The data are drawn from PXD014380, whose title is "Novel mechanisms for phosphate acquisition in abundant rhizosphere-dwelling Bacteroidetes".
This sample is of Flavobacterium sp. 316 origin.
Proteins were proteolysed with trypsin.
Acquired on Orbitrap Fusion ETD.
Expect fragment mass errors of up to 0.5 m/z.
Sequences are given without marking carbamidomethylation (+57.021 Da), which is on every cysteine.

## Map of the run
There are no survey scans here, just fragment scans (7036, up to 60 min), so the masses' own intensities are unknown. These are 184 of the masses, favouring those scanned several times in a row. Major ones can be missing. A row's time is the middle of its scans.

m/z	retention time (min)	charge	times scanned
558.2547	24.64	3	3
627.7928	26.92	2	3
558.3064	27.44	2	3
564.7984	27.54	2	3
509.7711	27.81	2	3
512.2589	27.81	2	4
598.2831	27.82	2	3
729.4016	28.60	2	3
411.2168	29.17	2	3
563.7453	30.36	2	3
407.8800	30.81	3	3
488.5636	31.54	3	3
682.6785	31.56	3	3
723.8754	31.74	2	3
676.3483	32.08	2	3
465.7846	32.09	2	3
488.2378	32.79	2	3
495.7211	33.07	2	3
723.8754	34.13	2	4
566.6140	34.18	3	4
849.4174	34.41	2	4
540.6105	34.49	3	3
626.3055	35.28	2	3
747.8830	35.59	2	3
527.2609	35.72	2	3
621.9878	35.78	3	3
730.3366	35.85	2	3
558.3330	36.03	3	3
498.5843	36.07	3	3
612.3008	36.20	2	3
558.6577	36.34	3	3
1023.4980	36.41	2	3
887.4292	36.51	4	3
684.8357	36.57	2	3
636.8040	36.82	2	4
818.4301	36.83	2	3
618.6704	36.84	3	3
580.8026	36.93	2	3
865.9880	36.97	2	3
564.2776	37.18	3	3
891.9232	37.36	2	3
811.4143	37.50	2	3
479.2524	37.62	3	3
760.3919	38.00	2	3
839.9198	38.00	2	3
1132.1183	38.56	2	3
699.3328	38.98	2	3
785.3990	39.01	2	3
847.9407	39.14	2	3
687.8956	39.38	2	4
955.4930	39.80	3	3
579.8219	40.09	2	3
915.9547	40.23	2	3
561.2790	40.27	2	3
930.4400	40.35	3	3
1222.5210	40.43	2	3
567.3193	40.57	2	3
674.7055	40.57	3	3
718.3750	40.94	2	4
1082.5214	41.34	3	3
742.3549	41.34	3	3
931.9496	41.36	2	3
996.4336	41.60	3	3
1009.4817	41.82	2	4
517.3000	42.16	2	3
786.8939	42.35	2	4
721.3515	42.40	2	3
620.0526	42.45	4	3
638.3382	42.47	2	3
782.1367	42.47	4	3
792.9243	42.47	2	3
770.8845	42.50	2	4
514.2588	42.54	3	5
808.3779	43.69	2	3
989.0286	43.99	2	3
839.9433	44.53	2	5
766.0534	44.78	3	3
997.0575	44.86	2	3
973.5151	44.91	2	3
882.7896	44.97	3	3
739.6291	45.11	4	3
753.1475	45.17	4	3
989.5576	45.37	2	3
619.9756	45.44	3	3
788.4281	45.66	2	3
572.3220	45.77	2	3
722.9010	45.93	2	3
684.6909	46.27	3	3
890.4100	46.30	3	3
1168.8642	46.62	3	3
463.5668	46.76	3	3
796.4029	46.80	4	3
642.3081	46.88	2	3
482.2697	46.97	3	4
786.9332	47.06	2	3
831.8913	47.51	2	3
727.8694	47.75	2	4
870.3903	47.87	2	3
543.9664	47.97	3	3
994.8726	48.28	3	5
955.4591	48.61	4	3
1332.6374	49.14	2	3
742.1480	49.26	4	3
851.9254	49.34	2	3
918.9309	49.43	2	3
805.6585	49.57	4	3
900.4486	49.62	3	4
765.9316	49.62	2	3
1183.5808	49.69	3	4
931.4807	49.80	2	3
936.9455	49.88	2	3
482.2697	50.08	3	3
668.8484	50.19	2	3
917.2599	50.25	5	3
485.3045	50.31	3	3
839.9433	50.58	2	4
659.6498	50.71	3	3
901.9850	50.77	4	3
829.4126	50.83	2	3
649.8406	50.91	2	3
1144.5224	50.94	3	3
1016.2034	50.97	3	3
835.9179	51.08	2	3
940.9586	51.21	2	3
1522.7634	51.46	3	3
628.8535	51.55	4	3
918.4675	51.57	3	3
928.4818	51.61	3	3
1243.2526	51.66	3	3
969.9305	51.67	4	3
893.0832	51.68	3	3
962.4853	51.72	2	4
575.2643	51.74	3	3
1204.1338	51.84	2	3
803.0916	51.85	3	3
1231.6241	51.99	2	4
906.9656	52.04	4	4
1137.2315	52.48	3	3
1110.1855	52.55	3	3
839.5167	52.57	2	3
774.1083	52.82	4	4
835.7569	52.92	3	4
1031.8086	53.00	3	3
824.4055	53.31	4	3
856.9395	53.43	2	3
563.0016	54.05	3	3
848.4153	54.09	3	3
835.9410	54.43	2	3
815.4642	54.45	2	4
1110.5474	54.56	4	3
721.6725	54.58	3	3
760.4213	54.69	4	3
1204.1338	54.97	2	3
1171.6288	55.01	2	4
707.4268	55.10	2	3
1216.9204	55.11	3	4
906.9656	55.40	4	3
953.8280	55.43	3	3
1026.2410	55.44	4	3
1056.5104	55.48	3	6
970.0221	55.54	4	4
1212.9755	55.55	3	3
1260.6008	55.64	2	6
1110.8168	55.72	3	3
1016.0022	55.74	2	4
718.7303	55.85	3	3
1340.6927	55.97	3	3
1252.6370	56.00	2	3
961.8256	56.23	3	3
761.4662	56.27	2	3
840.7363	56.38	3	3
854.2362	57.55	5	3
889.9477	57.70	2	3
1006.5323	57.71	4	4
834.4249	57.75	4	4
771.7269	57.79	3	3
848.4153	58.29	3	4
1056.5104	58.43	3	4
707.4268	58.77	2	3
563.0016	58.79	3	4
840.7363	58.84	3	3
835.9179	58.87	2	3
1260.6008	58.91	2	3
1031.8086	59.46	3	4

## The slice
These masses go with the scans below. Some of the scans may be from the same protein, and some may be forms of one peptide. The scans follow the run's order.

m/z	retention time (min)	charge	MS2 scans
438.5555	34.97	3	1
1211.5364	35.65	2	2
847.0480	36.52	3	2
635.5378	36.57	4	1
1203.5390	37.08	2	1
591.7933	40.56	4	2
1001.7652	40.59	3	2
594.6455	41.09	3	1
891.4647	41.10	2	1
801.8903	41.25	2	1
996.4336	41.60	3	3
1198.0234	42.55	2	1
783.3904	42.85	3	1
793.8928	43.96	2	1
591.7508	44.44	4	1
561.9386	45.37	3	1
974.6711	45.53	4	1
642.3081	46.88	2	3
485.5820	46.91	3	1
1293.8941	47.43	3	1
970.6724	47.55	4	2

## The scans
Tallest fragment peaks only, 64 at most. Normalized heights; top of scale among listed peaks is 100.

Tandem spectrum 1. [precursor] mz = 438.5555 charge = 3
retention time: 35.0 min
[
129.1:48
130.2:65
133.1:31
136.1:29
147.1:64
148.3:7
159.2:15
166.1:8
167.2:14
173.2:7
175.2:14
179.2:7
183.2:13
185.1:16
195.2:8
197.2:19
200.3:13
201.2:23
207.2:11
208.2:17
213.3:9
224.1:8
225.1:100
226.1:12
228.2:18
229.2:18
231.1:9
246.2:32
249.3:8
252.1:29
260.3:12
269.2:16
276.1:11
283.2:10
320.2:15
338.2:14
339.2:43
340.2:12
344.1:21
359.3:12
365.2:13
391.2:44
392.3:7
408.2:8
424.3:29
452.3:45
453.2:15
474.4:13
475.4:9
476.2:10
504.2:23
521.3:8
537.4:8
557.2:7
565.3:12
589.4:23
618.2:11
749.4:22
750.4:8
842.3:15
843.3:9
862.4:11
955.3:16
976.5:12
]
Assigned peaks: none made
First choice: none found

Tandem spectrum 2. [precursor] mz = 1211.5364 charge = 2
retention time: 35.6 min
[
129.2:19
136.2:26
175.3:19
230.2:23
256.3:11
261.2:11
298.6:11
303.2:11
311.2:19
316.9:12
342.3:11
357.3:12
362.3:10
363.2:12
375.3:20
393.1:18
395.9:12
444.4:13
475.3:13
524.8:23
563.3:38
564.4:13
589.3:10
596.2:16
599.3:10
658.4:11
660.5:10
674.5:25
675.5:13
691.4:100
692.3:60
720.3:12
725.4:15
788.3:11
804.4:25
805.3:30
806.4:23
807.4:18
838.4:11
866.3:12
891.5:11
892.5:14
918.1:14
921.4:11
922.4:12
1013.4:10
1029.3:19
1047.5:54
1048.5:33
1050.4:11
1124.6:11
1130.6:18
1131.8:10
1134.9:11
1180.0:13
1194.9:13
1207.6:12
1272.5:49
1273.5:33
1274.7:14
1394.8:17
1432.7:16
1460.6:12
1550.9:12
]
Assigned peaks:
- y1-H2O, 129.2
- y2, 303.2
- b2, 311.2
- y3-H2O, 342.3
- b4, 589.3
- y6-NH3, 674.5
- y6-NH3 isotope, 675.5
- y6, 691.4
- y7, 806.4
- b6, 866.3
- y8, 921.4
- b7, 1029.3
- y18-H2O^2+, 1047.5
- y11, 1207.6
- b10, 1272.5
- b10 isotope, 1273.5
First choice: YM[Oxidation]YDNYYSVGTKDDPYAGRK, probability 99%

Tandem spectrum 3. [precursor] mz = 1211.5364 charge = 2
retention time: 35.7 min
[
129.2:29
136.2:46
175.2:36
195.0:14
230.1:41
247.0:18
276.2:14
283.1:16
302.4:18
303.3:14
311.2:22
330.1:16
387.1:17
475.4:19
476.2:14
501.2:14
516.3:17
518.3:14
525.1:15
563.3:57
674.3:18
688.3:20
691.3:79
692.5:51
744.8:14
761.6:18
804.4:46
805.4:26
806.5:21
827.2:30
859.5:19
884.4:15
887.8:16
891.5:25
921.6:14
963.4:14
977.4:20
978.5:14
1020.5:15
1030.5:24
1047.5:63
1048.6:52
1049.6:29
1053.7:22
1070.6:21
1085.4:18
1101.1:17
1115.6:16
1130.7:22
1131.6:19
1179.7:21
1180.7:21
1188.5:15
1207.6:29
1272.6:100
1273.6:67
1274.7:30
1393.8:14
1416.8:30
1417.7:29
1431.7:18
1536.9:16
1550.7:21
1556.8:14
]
Same precursor as scan 2 and at about the same time. Recurring here: scan 2's b2, b10, y6, y8 and y11.
Assigned peaks:
- y1-H2O, 129.2
- a2, 283.1
- b2, 311.2
- y6-NH3, 674.3
- y6, 691.3
- y8, 921.6
- y18-H2O^2+, 1047.5
- y11, 1207.6
- b10, 1272.6
- b10 isotope, 1273.6
- y13, 1393.8
- y14, 1556.8
First choice: YM[Oxidation]YDNYYSVGTKDDPYAGRK, probability 99%

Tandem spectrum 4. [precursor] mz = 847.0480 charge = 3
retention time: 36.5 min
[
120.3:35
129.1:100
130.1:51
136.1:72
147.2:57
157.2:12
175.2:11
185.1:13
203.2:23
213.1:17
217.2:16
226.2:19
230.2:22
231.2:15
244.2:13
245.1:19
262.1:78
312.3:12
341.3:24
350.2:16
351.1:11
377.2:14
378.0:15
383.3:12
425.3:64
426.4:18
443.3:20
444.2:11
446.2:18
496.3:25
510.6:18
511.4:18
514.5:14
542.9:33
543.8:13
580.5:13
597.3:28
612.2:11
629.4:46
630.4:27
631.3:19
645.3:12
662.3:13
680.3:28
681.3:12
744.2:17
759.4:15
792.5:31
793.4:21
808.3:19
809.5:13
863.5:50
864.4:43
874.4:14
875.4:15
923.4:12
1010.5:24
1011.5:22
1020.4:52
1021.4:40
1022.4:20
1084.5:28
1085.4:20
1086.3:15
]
Assigned peaks:
- imm(F), 120.3
- y1-H2O, 129.1
- imm(Y), 136.1
- y1, 147.2
- b3-NH3, 226.2
- y2-H2O, 244.2
- y2, 262.1
- b4-H2O, 312.3
- y3, 425.3
- y3 isotope, 426.4
- b5, 443.3
- y4, 496.3
- y5, 597.3
- b7, 629.4
- b8, 792.5
- b9, 863.5
- y15^2+, 874.4
- b10, 1010.5
First choice: KGGSIADYAFNDSDPEKM[Oxidation]TAYDK, probability 99%

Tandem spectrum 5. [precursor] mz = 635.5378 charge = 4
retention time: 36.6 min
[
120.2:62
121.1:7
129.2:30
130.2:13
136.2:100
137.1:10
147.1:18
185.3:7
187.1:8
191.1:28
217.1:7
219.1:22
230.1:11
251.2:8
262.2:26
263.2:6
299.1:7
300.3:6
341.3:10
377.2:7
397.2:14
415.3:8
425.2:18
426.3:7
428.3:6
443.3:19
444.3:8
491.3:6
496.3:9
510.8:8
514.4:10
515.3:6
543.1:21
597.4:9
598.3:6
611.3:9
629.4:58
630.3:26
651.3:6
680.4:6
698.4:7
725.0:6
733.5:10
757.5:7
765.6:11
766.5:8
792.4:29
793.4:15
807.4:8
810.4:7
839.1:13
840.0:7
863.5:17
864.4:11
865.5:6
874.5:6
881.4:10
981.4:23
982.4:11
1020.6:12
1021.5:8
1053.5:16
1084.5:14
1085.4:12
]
The same neutral mass as scan 4, in a different charge state and at about the same time. Shared peaks include that scan's b7, b8, b9, y1, y2, y3, y5 and y15^2+.
Assigned peaks:
- imm(F), 120.2
- y1-H2O, 129.2
- imm(Y), 136.2
- y1, 147.1
- y2, 262.2
- y5^2+, 299.1
- a5, 415.3
- y3, 425.2
- b5, 443.3
- b5 isotope, 444.3
- y4 or b6-H2O, 496.3
- y13^3+, 510.8
- b6, 514.4
- y5, 597.4
- b7-H2O or b12-H2O^2+, 611.3
- b7, 629.4
- b7 isotope, 630.3
- y13^2+, 765.6
- b8, 792.4
- b8 isotope, 793.4
- y14^2+, 839.1
- b9, 863.5
- b9 isotope, 864.4
- y15^2+, 874.5
First choice: KGGSIADYAFNDSDPEKM[Oxidation]TAYDK, probability 99%

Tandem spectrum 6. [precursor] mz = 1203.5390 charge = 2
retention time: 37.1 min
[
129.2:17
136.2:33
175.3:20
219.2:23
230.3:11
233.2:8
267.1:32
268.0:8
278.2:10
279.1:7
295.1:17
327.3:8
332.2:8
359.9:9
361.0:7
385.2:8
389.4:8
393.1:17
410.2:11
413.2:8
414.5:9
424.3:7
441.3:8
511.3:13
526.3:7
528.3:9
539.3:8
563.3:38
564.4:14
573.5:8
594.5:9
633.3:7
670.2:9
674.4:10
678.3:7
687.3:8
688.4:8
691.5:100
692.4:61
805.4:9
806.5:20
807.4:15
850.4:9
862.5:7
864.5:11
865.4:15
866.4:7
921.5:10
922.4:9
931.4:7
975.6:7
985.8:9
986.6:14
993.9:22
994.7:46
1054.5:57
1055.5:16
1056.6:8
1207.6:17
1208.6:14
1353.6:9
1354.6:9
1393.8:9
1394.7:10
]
Against scan 2, this peptide measures about 15.99 Da lighter. Recurring here: that scan's y6, y7, y8 and y11. Shifted by that mass: scan 2's b2 to 295.1, b4 to 573.5, b6 to 850.4.
Assigned peaks:
- y1-H2O, 129.2
- a2, 267.1
- b2, 295.1
- y4-H2O, 413.2
- b4, 573.5
- y5, 594.5
- b5-NH3, 670.2
- y6-NH3, 674.4
- b5, 687.3
- y6, 691.5
- y7, 806.5
- b6, 850.4
- y8, 921.5
- y11, 1207.6
- y11 isotope, 1208.6
- y13, 1393.8
- y13 isotope, 1394.7
First choice: YMYDNYYSVGTKDDPYAGRK, probability 99%

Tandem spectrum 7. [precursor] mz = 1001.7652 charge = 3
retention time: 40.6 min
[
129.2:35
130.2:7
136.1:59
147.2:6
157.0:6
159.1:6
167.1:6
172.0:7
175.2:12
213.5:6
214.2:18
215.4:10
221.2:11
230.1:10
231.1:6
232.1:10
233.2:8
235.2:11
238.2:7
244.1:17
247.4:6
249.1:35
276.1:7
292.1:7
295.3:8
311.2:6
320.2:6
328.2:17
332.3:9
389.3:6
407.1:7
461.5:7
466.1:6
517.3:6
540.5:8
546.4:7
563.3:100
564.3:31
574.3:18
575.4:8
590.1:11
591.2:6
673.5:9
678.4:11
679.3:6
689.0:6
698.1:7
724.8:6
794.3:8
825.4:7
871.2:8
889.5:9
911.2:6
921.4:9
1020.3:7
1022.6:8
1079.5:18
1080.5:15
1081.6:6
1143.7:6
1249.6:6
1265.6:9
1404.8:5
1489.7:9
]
Assigned peaks:
- imm(Y), 136.1
- y1-H2O, 157.0
- y1, 175.2
- a2, 221.2
- y2, 232.1
- b2, 249.1
- a3, 292.1
- b3, 320.2
- y10^2+, 540.5
- y5, 563.3
- y5 isotope, 564.3
- y11^2+, 590.1
- y6, 678.4
- y6 isotope, 679.3
- b7 or y22-H2O^3+, 889.5
- y16^2+, 911.2
- y8, 921.4
- b8, 1020.3
- y9, 1022.6
- y10, 1079.5
- y10 isotope, 1080.5
- y12, 1265.6
First choice: M[Oxidation]TAYDKYMYDNYYSVGTKDDPYAGR, probability 98%

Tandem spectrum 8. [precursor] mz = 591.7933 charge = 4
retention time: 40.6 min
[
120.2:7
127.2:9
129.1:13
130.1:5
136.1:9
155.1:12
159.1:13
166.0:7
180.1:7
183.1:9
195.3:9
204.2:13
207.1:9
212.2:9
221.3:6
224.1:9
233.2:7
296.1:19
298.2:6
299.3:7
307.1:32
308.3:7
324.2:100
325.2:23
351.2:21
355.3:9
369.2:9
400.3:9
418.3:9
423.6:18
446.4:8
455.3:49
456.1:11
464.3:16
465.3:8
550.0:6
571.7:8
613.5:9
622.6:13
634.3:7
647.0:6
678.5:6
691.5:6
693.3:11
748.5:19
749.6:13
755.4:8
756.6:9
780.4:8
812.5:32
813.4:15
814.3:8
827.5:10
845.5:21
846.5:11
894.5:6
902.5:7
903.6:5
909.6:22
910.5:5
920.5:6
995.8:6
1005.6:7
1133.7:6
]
Assigned peaks:
- imm(F), 120.2
- imm(Y), 136.1
- imm(W), 159.1
- y2, 204.2
- a2, 296.1
- b2-NH3, 307.1
- b2, 324.2
- y3, 351.2
- y9^2+, 455.3
- y4, 464.3
- b10-H2O^2+, 613.5
- b10^2+, 622.6
- b5, 678.5
- y7, 755.4
- y8, 812.5
- y8 isotope, 813.4
- y9, 909.6
- b7-H2O, 920.5
First choice: WHPEKPYGM[Oxidation]TLVPGGSFIM[Oxidation]GK, probability 99%

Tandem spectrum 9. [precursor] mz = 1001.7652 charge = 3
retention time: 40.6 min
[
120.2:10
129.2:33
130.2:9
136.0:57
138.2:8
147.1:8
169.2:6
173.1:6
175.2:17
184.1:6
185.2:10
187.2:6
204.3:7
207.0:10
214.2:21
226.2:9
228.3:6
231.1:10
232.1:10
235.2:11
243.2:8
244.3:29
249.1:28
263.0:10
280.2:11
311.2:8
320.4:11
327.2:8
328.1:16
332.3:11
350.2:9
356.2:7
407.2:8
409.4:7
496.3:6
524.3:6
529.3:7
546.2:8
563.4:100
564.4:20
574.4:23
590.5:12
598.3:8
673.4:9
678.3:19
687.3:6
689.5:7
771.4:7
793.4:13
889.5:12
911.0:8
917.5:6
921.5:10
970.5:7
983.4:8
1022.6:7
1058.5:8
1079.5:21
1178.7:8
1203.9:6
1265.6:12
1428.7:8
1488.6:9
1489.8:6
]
Same precursor as scan 7 and at about the same time. Shared peaks include that scan's y2, y5, y6, y8, y9, y10, y12 and y16^2+.
Assigned peaks:
- imm(Y), 136.0
- y1, 175.2
- y2-H2O, 214.2
- b2-H2O, 231.1
- y2, 232.1
- b2, 249.1
- y5-NH3, 546.2
- y5, 563.4
- y5 isotope, 564.4
- b5, 598.3
- y6, 678.3
- y7, 793.4
- b7 or y22-H2O^3+, 889.5
- y16^2+, 911.0
- y8, 921.5
- y9, 1022.6
- y10, 1079.5
- y11, 1178.7
- y20^2+, 1203.9
- y12, 1265.6
- y13 or y24^2+, 1428.7
First choice: M[Oxidation]TAYDKYMYDNYYSVGTKDDPYAGR, probability 99%

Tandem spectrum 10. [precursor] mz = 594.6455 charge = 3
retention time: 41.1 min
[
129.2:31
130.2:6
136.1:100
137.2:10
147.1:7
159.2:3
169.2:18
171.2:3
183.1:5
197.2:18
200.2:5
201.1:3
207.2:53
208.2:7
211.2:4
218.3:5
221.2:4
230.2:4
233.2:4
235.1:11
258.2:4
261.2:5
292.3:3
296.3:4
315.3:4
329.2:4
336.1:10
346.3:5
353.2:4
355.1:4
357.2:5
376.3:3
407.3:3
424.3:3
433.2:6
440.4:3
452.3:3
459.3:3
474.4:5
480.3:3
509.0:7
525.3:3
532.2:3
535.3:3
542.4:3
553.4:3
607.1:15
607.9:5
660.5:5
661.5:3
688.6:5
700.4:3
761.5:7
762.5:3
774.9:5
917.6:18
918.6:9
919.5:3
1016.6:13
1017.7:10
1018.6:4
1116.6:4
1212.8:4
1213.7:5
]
Assigned peaks:
- y1-H2O, 129.2
- imm(Y), 136.1
- y1, 147.1
- imm(W), 159.2
- a2, 207.2
- y2, 218.3
- b2, 235.1
- b3, 292.3
- y3-NH3, 329.2
- y3, 346.3
- b4, 407.3
- b8-H2O^2+, 424.3
- b8^2+, 433.2
- y4, 474.4
- y9^2+, 509.0
- y11^2+, 607.1
- y5, 660.5
- y5 isotope, 661.5
- y12^2+, 688.6
- y6, 761.5
- y6 isotope, 762.5
- y8, 917.6
- y8 isotope, 918.6
- y9, 1016.6
- y9 isotope, 1017.7
- y11, 1212.8
First choice: AYGDYPVVGVTWKQAK, probability 99%

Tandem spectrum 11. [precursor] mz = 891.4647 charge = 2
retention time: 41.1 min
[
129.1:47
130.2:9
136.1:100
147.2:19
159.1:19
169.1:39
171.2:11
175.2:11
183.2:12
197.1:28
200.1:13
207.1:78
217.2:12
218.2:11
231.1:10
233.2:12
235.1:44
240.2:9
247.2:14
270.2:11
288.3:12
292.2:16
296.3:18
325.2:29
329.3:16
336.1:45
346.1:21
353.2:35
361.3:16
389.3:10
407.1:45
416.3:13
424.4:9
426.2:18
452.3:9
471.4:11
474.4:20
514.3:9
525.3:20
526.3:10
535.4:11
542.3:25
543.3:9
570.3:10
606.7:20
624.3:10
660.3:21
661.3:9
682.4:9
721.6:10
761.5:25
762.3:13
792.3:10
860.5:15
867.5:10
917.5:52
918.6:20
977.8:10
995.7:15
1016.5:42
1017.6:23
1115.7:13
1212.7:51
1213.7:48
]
Same neutral mass as scan 10, in a different charge state and at about the same time. Recurring here: that scan's y2, y3, y4, y5, y6, y8, y9 and y11.
Assigned peaks:
- y1-H2O, 129.1
- imm(Y), 136.1
- y1, 147.2
- imm(W), 159.1
- y2-H2O, 200.1
- a2, 207.1
- b2-H2O, 217.2
- y2, 218.2
- b2, 235.1
- b3, 292.2
- y3, 346.1
- b4, 407.1
- y4, 474.4
- b5, 570.3
- y5, 660.3
- y5 isotope, 661.3
- y6, 761.5
- y6 isotope, 762.3
- y7, 860.5
- y8, 917.5
- y8 isotope, 918.6
- y9, 1016.5
- y9 isotope, 1017.6
- y10, 1115.7
- y11, 1212.7
- y11 isotope, 1213.7
First choice: AYGDYPVVGVTWKQAK, probability 99%

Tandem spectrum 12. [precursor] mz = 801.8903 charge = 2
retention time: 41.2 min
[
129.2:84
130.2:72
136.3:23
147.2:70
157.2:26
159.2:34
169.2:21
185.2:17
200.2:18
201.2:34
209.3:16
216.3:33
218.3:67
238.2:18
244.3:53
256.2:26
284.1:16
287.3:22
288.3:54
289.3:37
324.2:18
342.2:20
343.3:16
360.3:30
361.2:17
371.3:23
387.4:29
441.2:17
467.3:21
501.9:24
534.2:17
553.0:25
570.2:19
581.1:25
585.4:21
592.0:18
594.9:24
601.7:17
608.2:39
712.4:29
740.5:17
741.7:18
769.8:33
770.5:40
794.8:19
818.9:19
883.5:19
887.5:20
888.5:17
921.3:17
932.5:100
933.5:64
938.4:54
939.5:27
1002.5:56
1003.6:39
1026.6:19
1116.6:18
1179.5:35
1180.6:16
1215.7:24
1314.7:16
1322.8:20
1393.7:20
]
Assigned peaks:
- y1-H2O, 129.2
- imm(Y), 136.3
- y1, 147.2
- imm(W), 159.2
- y2-H2O, 200.2
- y2, 218.3
- b2-NH3, 287.3
- y3, 289.3
- y4-H2O, 342.2
- y4, 360.3
- b3, 467.3
- b7^2+, 501.9
- a5, 712.4
- b5, 740.5
- b6, 887.5
- b7, 1002.5
- b7 isotope, 1003.6
- a9, 1215.7
- b10, 1314.7
First choice: FRYSWM[Oxidation]DIQAAAK, probability 99%

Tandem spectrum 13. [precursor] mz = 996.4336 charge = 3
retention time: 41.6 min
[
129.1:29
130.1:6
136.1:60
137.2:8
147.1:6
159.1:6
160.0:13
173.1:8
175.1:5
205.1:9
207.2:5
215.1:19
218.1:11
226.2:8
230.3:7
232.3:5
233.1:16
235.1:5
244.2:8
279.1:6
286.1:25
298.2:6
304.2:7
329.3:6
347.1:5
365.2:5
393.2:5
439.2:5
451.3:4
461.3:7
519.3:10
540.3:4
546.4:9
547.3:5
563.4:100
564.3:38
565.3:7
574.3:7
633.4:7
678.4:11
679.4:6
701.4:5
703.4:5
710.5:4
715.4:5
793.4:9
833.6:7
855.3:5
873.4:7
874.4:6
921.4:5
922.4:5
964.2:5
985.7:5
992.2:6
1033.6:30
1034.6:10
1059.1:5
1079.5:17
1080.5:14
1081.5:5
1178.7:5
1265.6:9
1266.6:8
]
Against scan 7, this peptide measures about 15.99 Da lighter. Recurring here: that scan's y1, y2, y5, y6, y8, y10, y10^2+ and y12. Shifted by that mass: that scan's b2 to 233.1, b3 to 304.2.
Assigned peaks:
- imm(Y), 136.1
- y1, 175.1
- a2, 205.1
- b2-H2O, 215.1
- y2, 232.3
- b2, 233.1
- b3-H2O or y3-NH3, 286.1
- b3, 304.2
- a4, 439.2
- y8^2+, 461.3
- y10^2+, 540.3
- y5-NH3, 546.4
- y5, 563.4
- y5 isotope, 564.3
- y12^2+, 633.4
- y6, 678.4
- y6 isotope, 679.4
- b6, 710.5
- y7, 793.4
- b7-H2O, 855.3
- b7, 873.4
- y8, 921.4
- b17^2+, 1033.6
- y10, 1079.5
- y10 isotope, 1080.5
- y11, 1178.7
- y12, 1265.6
- y12 isotope, 1266.6
First choice: MTAYDKYMYDNYYSVGTKDDPYAGR, probability 99%

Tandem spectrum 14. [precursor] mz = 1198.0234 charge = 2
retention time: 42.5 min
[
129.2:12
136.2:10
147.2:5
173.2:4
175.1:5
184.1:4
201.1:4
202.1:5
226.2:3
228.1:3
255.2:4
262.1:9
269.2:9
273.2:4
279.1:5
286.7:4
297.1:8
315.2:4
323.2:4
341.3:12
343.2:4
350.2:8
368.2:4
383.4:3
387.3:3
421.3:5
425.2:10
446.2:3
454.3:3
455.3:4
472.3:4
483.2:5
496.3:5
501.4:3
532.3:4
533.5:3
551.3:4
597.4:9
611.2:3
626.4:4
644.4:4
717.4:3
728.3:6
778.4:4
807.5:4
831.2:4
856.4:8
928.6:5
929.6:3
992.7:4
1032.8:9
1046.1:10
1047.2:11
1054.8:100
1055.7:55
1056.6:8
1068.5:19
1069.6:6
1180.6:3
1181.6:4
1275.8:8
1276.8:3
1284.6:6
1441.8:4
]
Compared with scan 5, this peptide measures about 144.09 Da lighter. The peaks in common include that scan's y1, y2, y3 and y5.
Assigned peaks:
- y1-H2O, 129.2
- imm(Y), 136.2
- y1, 147.2
- b3-H2O, 184.1
- b3, 202.1
- y2, 262.1
- b4-H2O, 297.1
- b4, 315.2
- b5-H2O, 368.2
- y3, 425.2
- b6-H2O, 483.2
- y4, 496.3
- y5, 597.4
- b8-H2O, 717.4
- y6, 728.3
- y7, 856.4
- b12-NH3, 1181.6
- y11, 1284.6
First choice: GGSIADYAFNDSDPEKMTAYDK, probability 99%

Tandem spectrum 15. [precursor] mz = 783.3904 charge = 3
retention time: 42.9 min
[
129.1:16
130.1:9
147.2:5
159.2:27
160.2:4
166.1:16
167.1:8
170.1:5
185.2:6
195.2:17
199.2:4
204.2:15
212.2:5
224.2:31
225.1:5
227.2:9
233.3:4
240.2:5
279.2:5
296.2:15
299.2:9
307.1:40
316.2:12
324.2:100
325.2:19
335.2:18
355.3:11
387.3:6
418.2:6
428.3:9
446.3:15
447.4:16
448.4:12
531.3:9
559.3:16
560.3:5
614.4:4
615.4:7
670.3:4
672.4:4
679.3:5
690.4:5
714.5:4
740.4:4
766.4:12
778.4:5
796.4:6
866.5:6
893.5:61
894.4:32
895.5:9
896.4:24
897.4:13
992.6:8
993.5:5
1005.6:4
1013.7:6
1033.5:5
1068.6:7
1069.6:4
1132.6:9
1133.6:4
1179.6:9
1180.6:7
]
Against scan 8, the neutral mass is about 15.99 Da lighter. Recurring here: that scan's b2 and y2. Shifted by that mass, divided by the ion's charge: scan 8's y3 to 335.2, y8 to 796.4, y9 to 893.5, y9^2+ to 447.4.
Assigned peaks:
- y1-H2O, 129.1
- y1, 147.2
- imm(W), 159.2
- y2, 204.2
- a2, 296.2
- b2, 324.2
- y3, 335.2
- y9^2+, 447.4
- y8, 796.4
- y9, 893.5
- y9 isotope, 894.4
- y10, 992.6
- y10 isotope, 993.5
First choice: WHPEKPYGM[Oxidation]TLVPGGSFIMGK, probability 90%

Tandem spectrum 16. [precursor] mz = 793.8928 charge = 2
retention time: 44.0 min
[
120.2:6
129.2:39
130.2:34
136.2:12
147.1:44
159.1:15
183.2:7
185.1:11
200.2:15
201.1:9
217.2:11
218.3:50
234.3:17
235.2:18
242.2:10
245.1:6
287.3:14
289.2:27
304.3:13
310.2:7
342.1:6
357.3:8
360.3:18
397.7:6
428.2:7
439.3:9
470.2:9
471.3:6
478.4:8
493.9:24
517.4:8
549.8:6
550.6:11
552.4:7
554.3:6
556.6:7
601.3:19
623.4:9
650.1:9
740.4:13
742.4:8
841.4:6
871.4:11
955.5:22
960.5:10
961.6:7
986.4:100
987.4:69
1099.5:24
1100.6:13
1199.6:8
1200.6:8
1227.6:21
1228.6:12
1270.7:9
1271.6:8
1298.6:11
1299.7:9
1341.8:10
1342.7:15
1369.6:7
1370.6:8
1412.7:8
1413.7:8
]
Compared with scan 12, this peptide measures about 16.00 Da lighter. Recurring here: scan 12's b5, y1, y2, y3 and y4. Moved by the same mass, divided by the ion's charge: that scan's b6 to 871.4, b7 to 986.4, b7^2+ to 493.9, b10 to 1298.6.
Assigned peaks:
- y1-H2O, 129.2
- imm(Y), 136.2
- y1, 147.1
- imm(W), 159.1
- y2-H2O, 200.2
- y2, 218.3
- b2-NH3, 287.3
- y3, 289.2
- b2, 304.3
- y4, 360.3
- a3, 439.3
- b7^2+, 493.9
- y9^2+, 517.4
- b4, 554.3
- y6, 601.3
- b5, 740.4
- b6, 871.4
- b7, 986.4
- b7 isotope, 987.4
- b8, 1099.5
- b8 isotope, 1100.6
- a9, 1199.6
- b9, 1227.6
- b9 isotope, 1228.6
- b10, 1298.6
- b10 isotope, 1299.7
- b11, 1369.6
First choice: FRYSWMDIQAAAK, probability 99%

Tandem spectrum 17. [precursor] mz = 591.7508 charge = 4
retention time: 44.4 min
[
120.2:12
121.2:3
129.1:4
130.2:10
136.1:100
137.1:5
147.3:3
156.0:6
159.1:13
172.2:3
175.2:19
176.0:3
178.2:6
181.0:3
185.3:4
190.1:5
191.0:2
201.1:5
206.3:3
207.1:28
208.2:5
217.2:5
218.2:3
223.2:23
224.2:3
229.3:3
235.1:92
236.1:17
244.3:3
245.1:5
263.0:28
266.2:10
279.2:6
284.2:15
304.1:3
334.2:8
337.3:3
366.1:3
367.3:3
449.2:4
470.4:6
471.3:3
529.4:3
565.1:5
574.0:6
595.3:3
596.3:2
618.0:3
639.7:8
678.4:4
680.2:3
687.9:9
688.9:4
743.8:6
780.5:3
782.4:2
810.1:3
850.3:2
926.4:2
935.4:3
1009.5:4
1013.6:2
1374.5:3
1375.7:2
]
Assigned peaks:
- imm(F), 120.2
- y1-H2O, 129.1
- y1-NH3, 130.2
- imm(Y), 136.1
- y1, 147.3
- imm(W), 159.1
- a2, 235.1
- b2-H2O, 245.1
- b2, 263.0
- y2-H2O, 266.2
- y2, 284.2
- b3, 334.2
- y3, 470.4
- y8^2+, 574.0
- b11^2+, 678.4
- y10^2+, 687.9
- y5, 780.5
- y7, 1009.5
- y10, 1374.5
- y10 isotope, 1375.7
First choice: DFAYSYNEPMHNDYFWHK, probability 99%

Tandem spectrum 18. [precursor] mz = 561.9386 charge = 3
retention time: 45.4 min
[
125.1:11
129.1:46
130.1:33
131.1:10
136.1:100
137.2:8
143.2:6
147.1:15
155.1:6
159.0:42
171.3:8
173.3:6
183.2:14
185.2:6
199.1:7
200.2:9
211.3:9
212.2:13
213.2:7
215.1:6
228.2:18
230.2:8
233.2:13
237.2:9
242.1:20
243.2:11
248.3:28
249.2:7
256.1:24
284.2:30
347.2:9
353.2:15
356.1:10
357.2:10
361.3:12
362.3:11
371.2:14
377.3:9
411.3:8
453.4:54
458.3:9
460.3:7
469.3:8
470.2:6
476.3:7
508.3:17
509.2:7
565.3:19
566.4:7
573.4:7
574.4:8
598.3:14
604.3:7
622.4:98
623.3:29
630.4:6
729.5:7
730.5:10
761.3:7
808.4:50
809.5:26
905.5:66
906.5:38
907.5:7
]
Assigned peaks:
- y1-H2O, 129.1
- imm(Y), 136.1
- y1, 147.1
- imm(W), 159.0
- a3, 200.2
- b3, 228.2
- y2-H2O, 230.2
- y2, 248.3
- b4, 357.2
- y3, 411.3
- y8^2+, 453.4
- y4, 508.3
- y4 isotope, 509.2
- y5, 565.3
- y5 isotope, 566.4
- b7-H2O, 598.3
- y6-H2O, 604.3
- y6, 622.4
- y6 isotope, 623.3
- y7, 808.4
- y7 isotope, 809.5
- y8, 905.5
- y8 isotope, 906.5
First choice: GGLESATYPWGGPYTK, probability 99%

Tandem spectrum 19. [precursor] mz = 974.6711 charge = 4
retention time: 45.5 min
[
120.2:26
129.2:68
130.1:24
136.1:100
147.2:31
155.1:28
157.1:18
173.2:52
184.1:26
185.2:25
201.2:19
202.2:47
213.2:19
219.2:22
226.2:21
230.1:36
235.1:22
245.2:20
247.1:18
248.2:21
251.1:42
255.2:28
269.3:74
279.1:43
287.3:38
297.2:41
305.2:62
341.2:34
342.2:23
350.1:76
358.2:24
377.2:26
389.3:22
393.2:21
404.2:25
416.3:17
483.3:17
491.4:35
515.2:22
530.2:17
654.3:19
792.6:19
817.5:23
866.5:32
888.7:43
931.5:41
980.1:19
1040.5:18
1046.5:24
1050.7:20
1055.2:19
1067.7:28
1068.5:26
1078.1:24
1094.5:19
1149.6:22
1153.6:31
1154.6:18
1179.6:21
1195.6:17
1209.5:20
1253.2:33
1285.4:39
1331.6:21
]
Assigned peaks:
- imm(F), 120.2
- y1-H2O, 129.2
- imm(Y), 136.1
- y1, 147.2
- b3-H2O, 184.1
- b3, 202.2
- y2, 248.2
- b4-H2O, 297.2
- y3, 305.2
- y4, 404.2
- b6-H2O, 483.3
- y5, 491.4
- y6, 654.3
- y7, 817.5
- y8, 931.5
- y17-H2O^2+, 1040.5
- y9, 1046.5
- b20^2+, 1067.7
- b11-NH3, 1094.5
- y10, 1209.5
First choice: GGSIADYAFNDSDPEKMTAYDKYM[Oxidation]YDNYYSVGTK, probability 45%; or GGSIADYAFNDSDPEKM[Oxidation]TAYDKYMYDNYYSVGTK, probability 40%
These differ only in where the modification sits.

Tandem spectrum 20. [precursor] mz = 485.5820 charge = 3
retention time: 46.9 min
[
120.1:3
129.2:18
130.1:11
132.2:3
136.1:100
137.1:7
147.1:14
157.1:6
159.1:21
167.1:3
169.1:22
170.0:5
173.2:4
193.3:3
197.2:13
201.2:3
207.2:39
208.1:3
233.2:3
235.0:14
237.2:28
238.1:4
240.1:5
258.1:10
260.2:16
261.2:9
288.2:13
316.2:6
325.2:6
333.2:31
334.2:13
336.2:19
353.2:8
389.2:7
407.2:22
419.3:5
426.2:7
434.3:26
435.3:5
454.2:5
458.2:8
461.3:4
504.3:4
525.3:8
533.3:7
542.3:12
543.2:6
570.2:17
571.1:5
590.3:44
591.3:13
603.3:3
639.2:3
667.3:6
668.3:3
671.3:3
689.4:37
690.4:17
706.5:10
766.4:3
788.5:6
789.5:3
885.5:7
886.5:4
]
Against scan 10, the neutral mass is about 327.19 Da lighter. The peaks in common include that scan's b2, b4 and y1. Moved by the same mass: scan 10's y5 to 333.2 (y2 here), y6 to 434.3 (y3 here), y8 to 590.3 (y5 here), y9 to 689.4 (y6 here), y11 to 885.5 (y8 here).
Assigned peaks:
- y1-H2O, 129.2
- imm(Y), 136.1
- y1, 147.1
- imm(W), 159.1
- y2^2+, 167.1
- a2, 207.2
- b2, 235.0
- y2-NH3, 316.2
- y2, 333.2
- y6-H2O^2+, 336.2
- b4-H2O, 389.2
- b4, 407.2
- y3, 434.3
- y3 isotope, 435.3
- y9^2+, 525.3
- y4, 533.3
- b5, 570.2
- b5 isotope, 571.1
- y5, 590.3
- y5 isotope, 591.3
- b6, 667.3
- b6 isotope, 668.3
- y6, 689.4
- y6 isotope, 690.4
- b7, 766.4
- y7, 788.5
- y7 isotope, 789.5
- y8, 885.5
- y8 isotope, 886.5
First choice: AYGDYPVVGVTWK, probability 99%

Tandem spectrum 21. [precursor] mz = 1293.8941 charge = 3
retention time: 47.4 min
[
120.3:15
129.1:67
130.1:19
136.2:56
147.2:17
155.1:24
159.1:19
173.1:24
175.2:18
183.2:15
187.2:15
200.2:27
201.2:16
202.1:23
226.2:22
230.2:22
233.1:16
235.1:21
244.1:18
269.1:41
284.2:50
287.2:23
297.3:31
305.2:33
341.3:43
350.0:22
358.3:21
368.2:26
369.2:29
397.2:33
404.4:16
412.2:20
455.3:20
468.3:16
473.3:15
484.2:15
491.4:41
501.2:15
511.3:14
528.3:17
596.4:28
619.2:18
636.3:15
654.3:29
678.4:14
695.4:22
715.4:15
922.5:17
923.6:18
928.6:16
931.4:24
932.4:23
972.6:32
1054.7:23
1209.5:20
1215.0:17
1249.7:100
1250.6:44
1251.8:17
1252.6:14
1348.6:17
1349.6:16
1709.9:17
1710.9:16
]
Assigned peaks:
- y1-H2O, 129.1
- imm(Y), 136.2
- y1, 147.2
- b3, 202.1
- y2-H2O, 230.2
- y3-H2O or a4, 287.2
- y3, 305.2
- b5-H2O or b8^2+, 368.2
- y4, 404.4
- y5-H2O or a6, 473.3
- y5, 491.4
- b6, 501.2
- a7 or y6-H2O, 636.3
- y6, 654.3
- y8, 931.4
- y10, 1209.5
First choice: GGSIADYAFNDSDPEKMTAYDKYMYDNYYSVGTK, probability 90%

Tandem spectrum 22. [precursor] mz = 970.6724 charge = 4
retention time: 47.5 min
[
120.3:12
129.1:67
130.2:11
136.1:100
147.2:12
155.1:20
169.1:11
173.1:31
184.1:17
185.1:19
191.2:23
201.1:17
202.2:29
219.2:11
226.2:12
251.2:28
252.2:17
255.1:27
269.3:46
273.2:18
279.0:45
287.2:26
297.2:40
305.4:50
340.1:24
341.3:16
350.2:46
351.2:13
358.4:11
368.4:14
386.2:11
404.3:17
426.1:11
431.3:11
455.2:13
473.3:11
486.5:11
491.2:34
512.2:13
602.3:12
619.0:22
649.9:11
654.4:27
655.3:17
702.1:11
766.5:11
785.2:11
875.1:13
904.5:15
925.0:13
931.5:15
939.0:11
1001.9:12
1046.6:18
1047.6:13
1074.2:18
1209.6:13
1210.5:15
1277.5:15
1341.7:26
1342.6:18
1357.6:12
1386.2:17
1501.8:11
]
The same neutral mass as scan 21, at another charge and at about the same time. Shared peaks include that scan's b3, y1, y3, y4, y5, y6, y8 and y10.
Assigned peaks:
- imm(F), 120.3
- y1-H2O, 129.1
- imm(Y), 136.1
- y1, 147.2
- b3-H2O, 184.1
- b3, 202.2
- y3-H2O or a4, 287.2
- b4-H2O, 297.2
- y3, 305.4
- b8^2+ or b5-H2O, 368.4
- b5 or y4-H2O, 386.2
- y4, 404.3
- y5-H2O or a6, 473.3
- y5, 491.2
- y6, 654.4
- y8, 931.5
- y9, 1046.6
- y9 isotope, 1047.6
- y10, 1209.6
- y22^2+, 1341.7
First choice: GGSIADYAFNDSDPEKMTAYDKYMYDNYYSVGTK, probability 90%

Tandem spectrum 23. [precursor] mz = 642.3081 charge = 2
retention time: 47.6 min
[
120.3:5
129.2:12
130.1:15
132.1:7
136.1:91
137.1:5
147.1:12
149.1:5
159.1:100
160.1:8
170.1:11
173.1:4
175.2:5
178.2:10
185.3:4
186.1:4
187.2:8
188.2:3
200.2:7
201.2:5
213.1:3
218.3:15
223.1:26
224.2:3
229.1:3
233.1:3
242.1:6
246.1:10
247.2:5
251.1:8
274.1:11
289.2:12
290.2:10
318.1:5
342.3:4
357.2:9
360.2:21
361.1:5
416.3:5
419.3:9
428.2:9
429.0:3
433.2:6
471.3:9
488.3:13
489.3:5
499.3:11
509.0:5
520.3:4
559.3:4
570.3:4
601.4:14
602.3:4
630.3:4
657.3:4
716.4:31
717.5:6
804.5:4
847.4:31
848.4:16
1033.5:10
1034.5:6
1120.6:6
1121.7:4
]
Against scan 16, this peptide measures about 303.17 Da lighter. The peaks in common include that scan's y1, y2, y3, y4 and y6. Shifted by that mass: scan 16's b4 to 251.1 (b2 here).
Assigned peaks:
- y1-H2O, 129.2
- y1-NH3, 130.1
- y1, 147.1
- imm(W), 159.1
- y2-H2O, 200.2
- y2, 218.3
- a2, 223.1
- b2-H2O, 233.1
- b2, 251.1
- y3, 289.2
- y4-H2O, 342.3
- y4, 360.2
- y4 isotope, 361.1
- b3-H2O, 419.3
- y5-NH3, 471.3
- y5, 488.3
- y5 isotope, 489.3
- y6, 601.4
- y6 isotope, 602.3
- y7, 716.4
- y7 isotope, 717.5
- y8, 847.4
- y8 isotope, 848.4
- y9, 1033.5
- y9 isotope, 1034.5
First choice: YSWMDIQAAAK, probability 99%

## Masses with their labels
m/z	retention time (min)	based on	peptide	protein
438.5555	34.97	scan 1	unknown	-
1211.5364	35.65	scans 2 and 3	YM[Oxidation]YDNYYSVGTKDDPYAGRK	GldK (A0A1G5KD68)
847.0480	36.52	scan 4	KGGSIADYAFNDSDPEKM[Oxidation]TAYDK	GldK (A0A1G5KD68)
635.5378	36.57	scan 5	KGGSIADYAFNDSDPEKM[Oxidation]TAYDK	GldK (A0A1G5KD68)
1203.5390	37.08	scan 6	YMYDNYYSVGTKDDPYAGRK	GldK (A0A1G5KD68)
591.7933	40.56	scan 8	WHPEKPYGM[Oxidation]TLVPGGSFIM[Oxidation]GK	GldK (A0A1G5KD68)
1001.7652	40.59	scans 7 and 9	M[Oxidation]TAYDKYMYDNYYSVGTKDDPYAGR	GldK (A0A1G5KD68)
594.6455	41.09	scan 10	AYGDYPVVGVTWKQAK	GldK (A0A1G5KD68)
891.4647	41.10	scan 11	AYGDYPVVGVTWKQAK	GldK (A0A1G5KD68)
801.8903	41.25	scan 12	FRYSWM[Oxidation]DIQAAAK	GldK (A0A1G5KD68)
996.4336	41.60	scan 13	MTAYDKYMYDNYYSVGTKDDPYAGR	GldK (A0A1G5KD68)
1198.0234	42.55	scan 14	GGSIADYAFNDSDPEKMTAYDK	GldK (A0A1G5KD68)
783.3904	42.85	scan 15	WHPEKPYGM[Oxidation]TLVPGGSFIMGK	GldK (A0A1G5KD68)
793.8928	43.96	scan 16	FRYSWMDIQAAAK	GldK (A0A1G5KD68)
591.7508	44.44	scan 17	DFAYSYNEPMHNDYFWHK	GldK (A0A1G5KD68)
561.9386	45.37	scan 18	GGLESATYPWGGPYTK	GldK (A0A1G5KD68)
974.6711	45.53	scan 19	GGSIADYAFNDSDPEKMTAYDKYM[Oxidation]YDNYYSVGTK (site uncertain)	GldK (A0A1G5KD68)
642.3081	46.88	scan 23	YSWMDIQAAAK	GldK (A0A1G5KD68)
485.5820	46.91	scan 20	AYGDYPVVGVTWK	GldK (A0A1G5KD68)
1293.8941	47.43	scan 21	GGSIADYAFNDSDPEKMTAYDKYMYDNYYSVGTK	GldK (A0A1G5KD68)
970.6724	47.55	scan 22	GGSIADYAFNDSDPEKMTAYDKYMYDNYYSVGTK	GldK (A0A1G5KD68)

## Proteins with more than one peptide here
- Scans 2, 3, 4, 5, 6, 7, 8, 9, 10, 11, 12, 13, 14, 15, 16, 17, 18, 19, 20, 21, 22 and 23: 12 peptides of GldK (pkn1_2, A0A1G5KD68, Flavobacterium anhuiense). These scans cover residues 34-54, 121-163, 210-222, 249-282 and 323-338 of its 464 residues.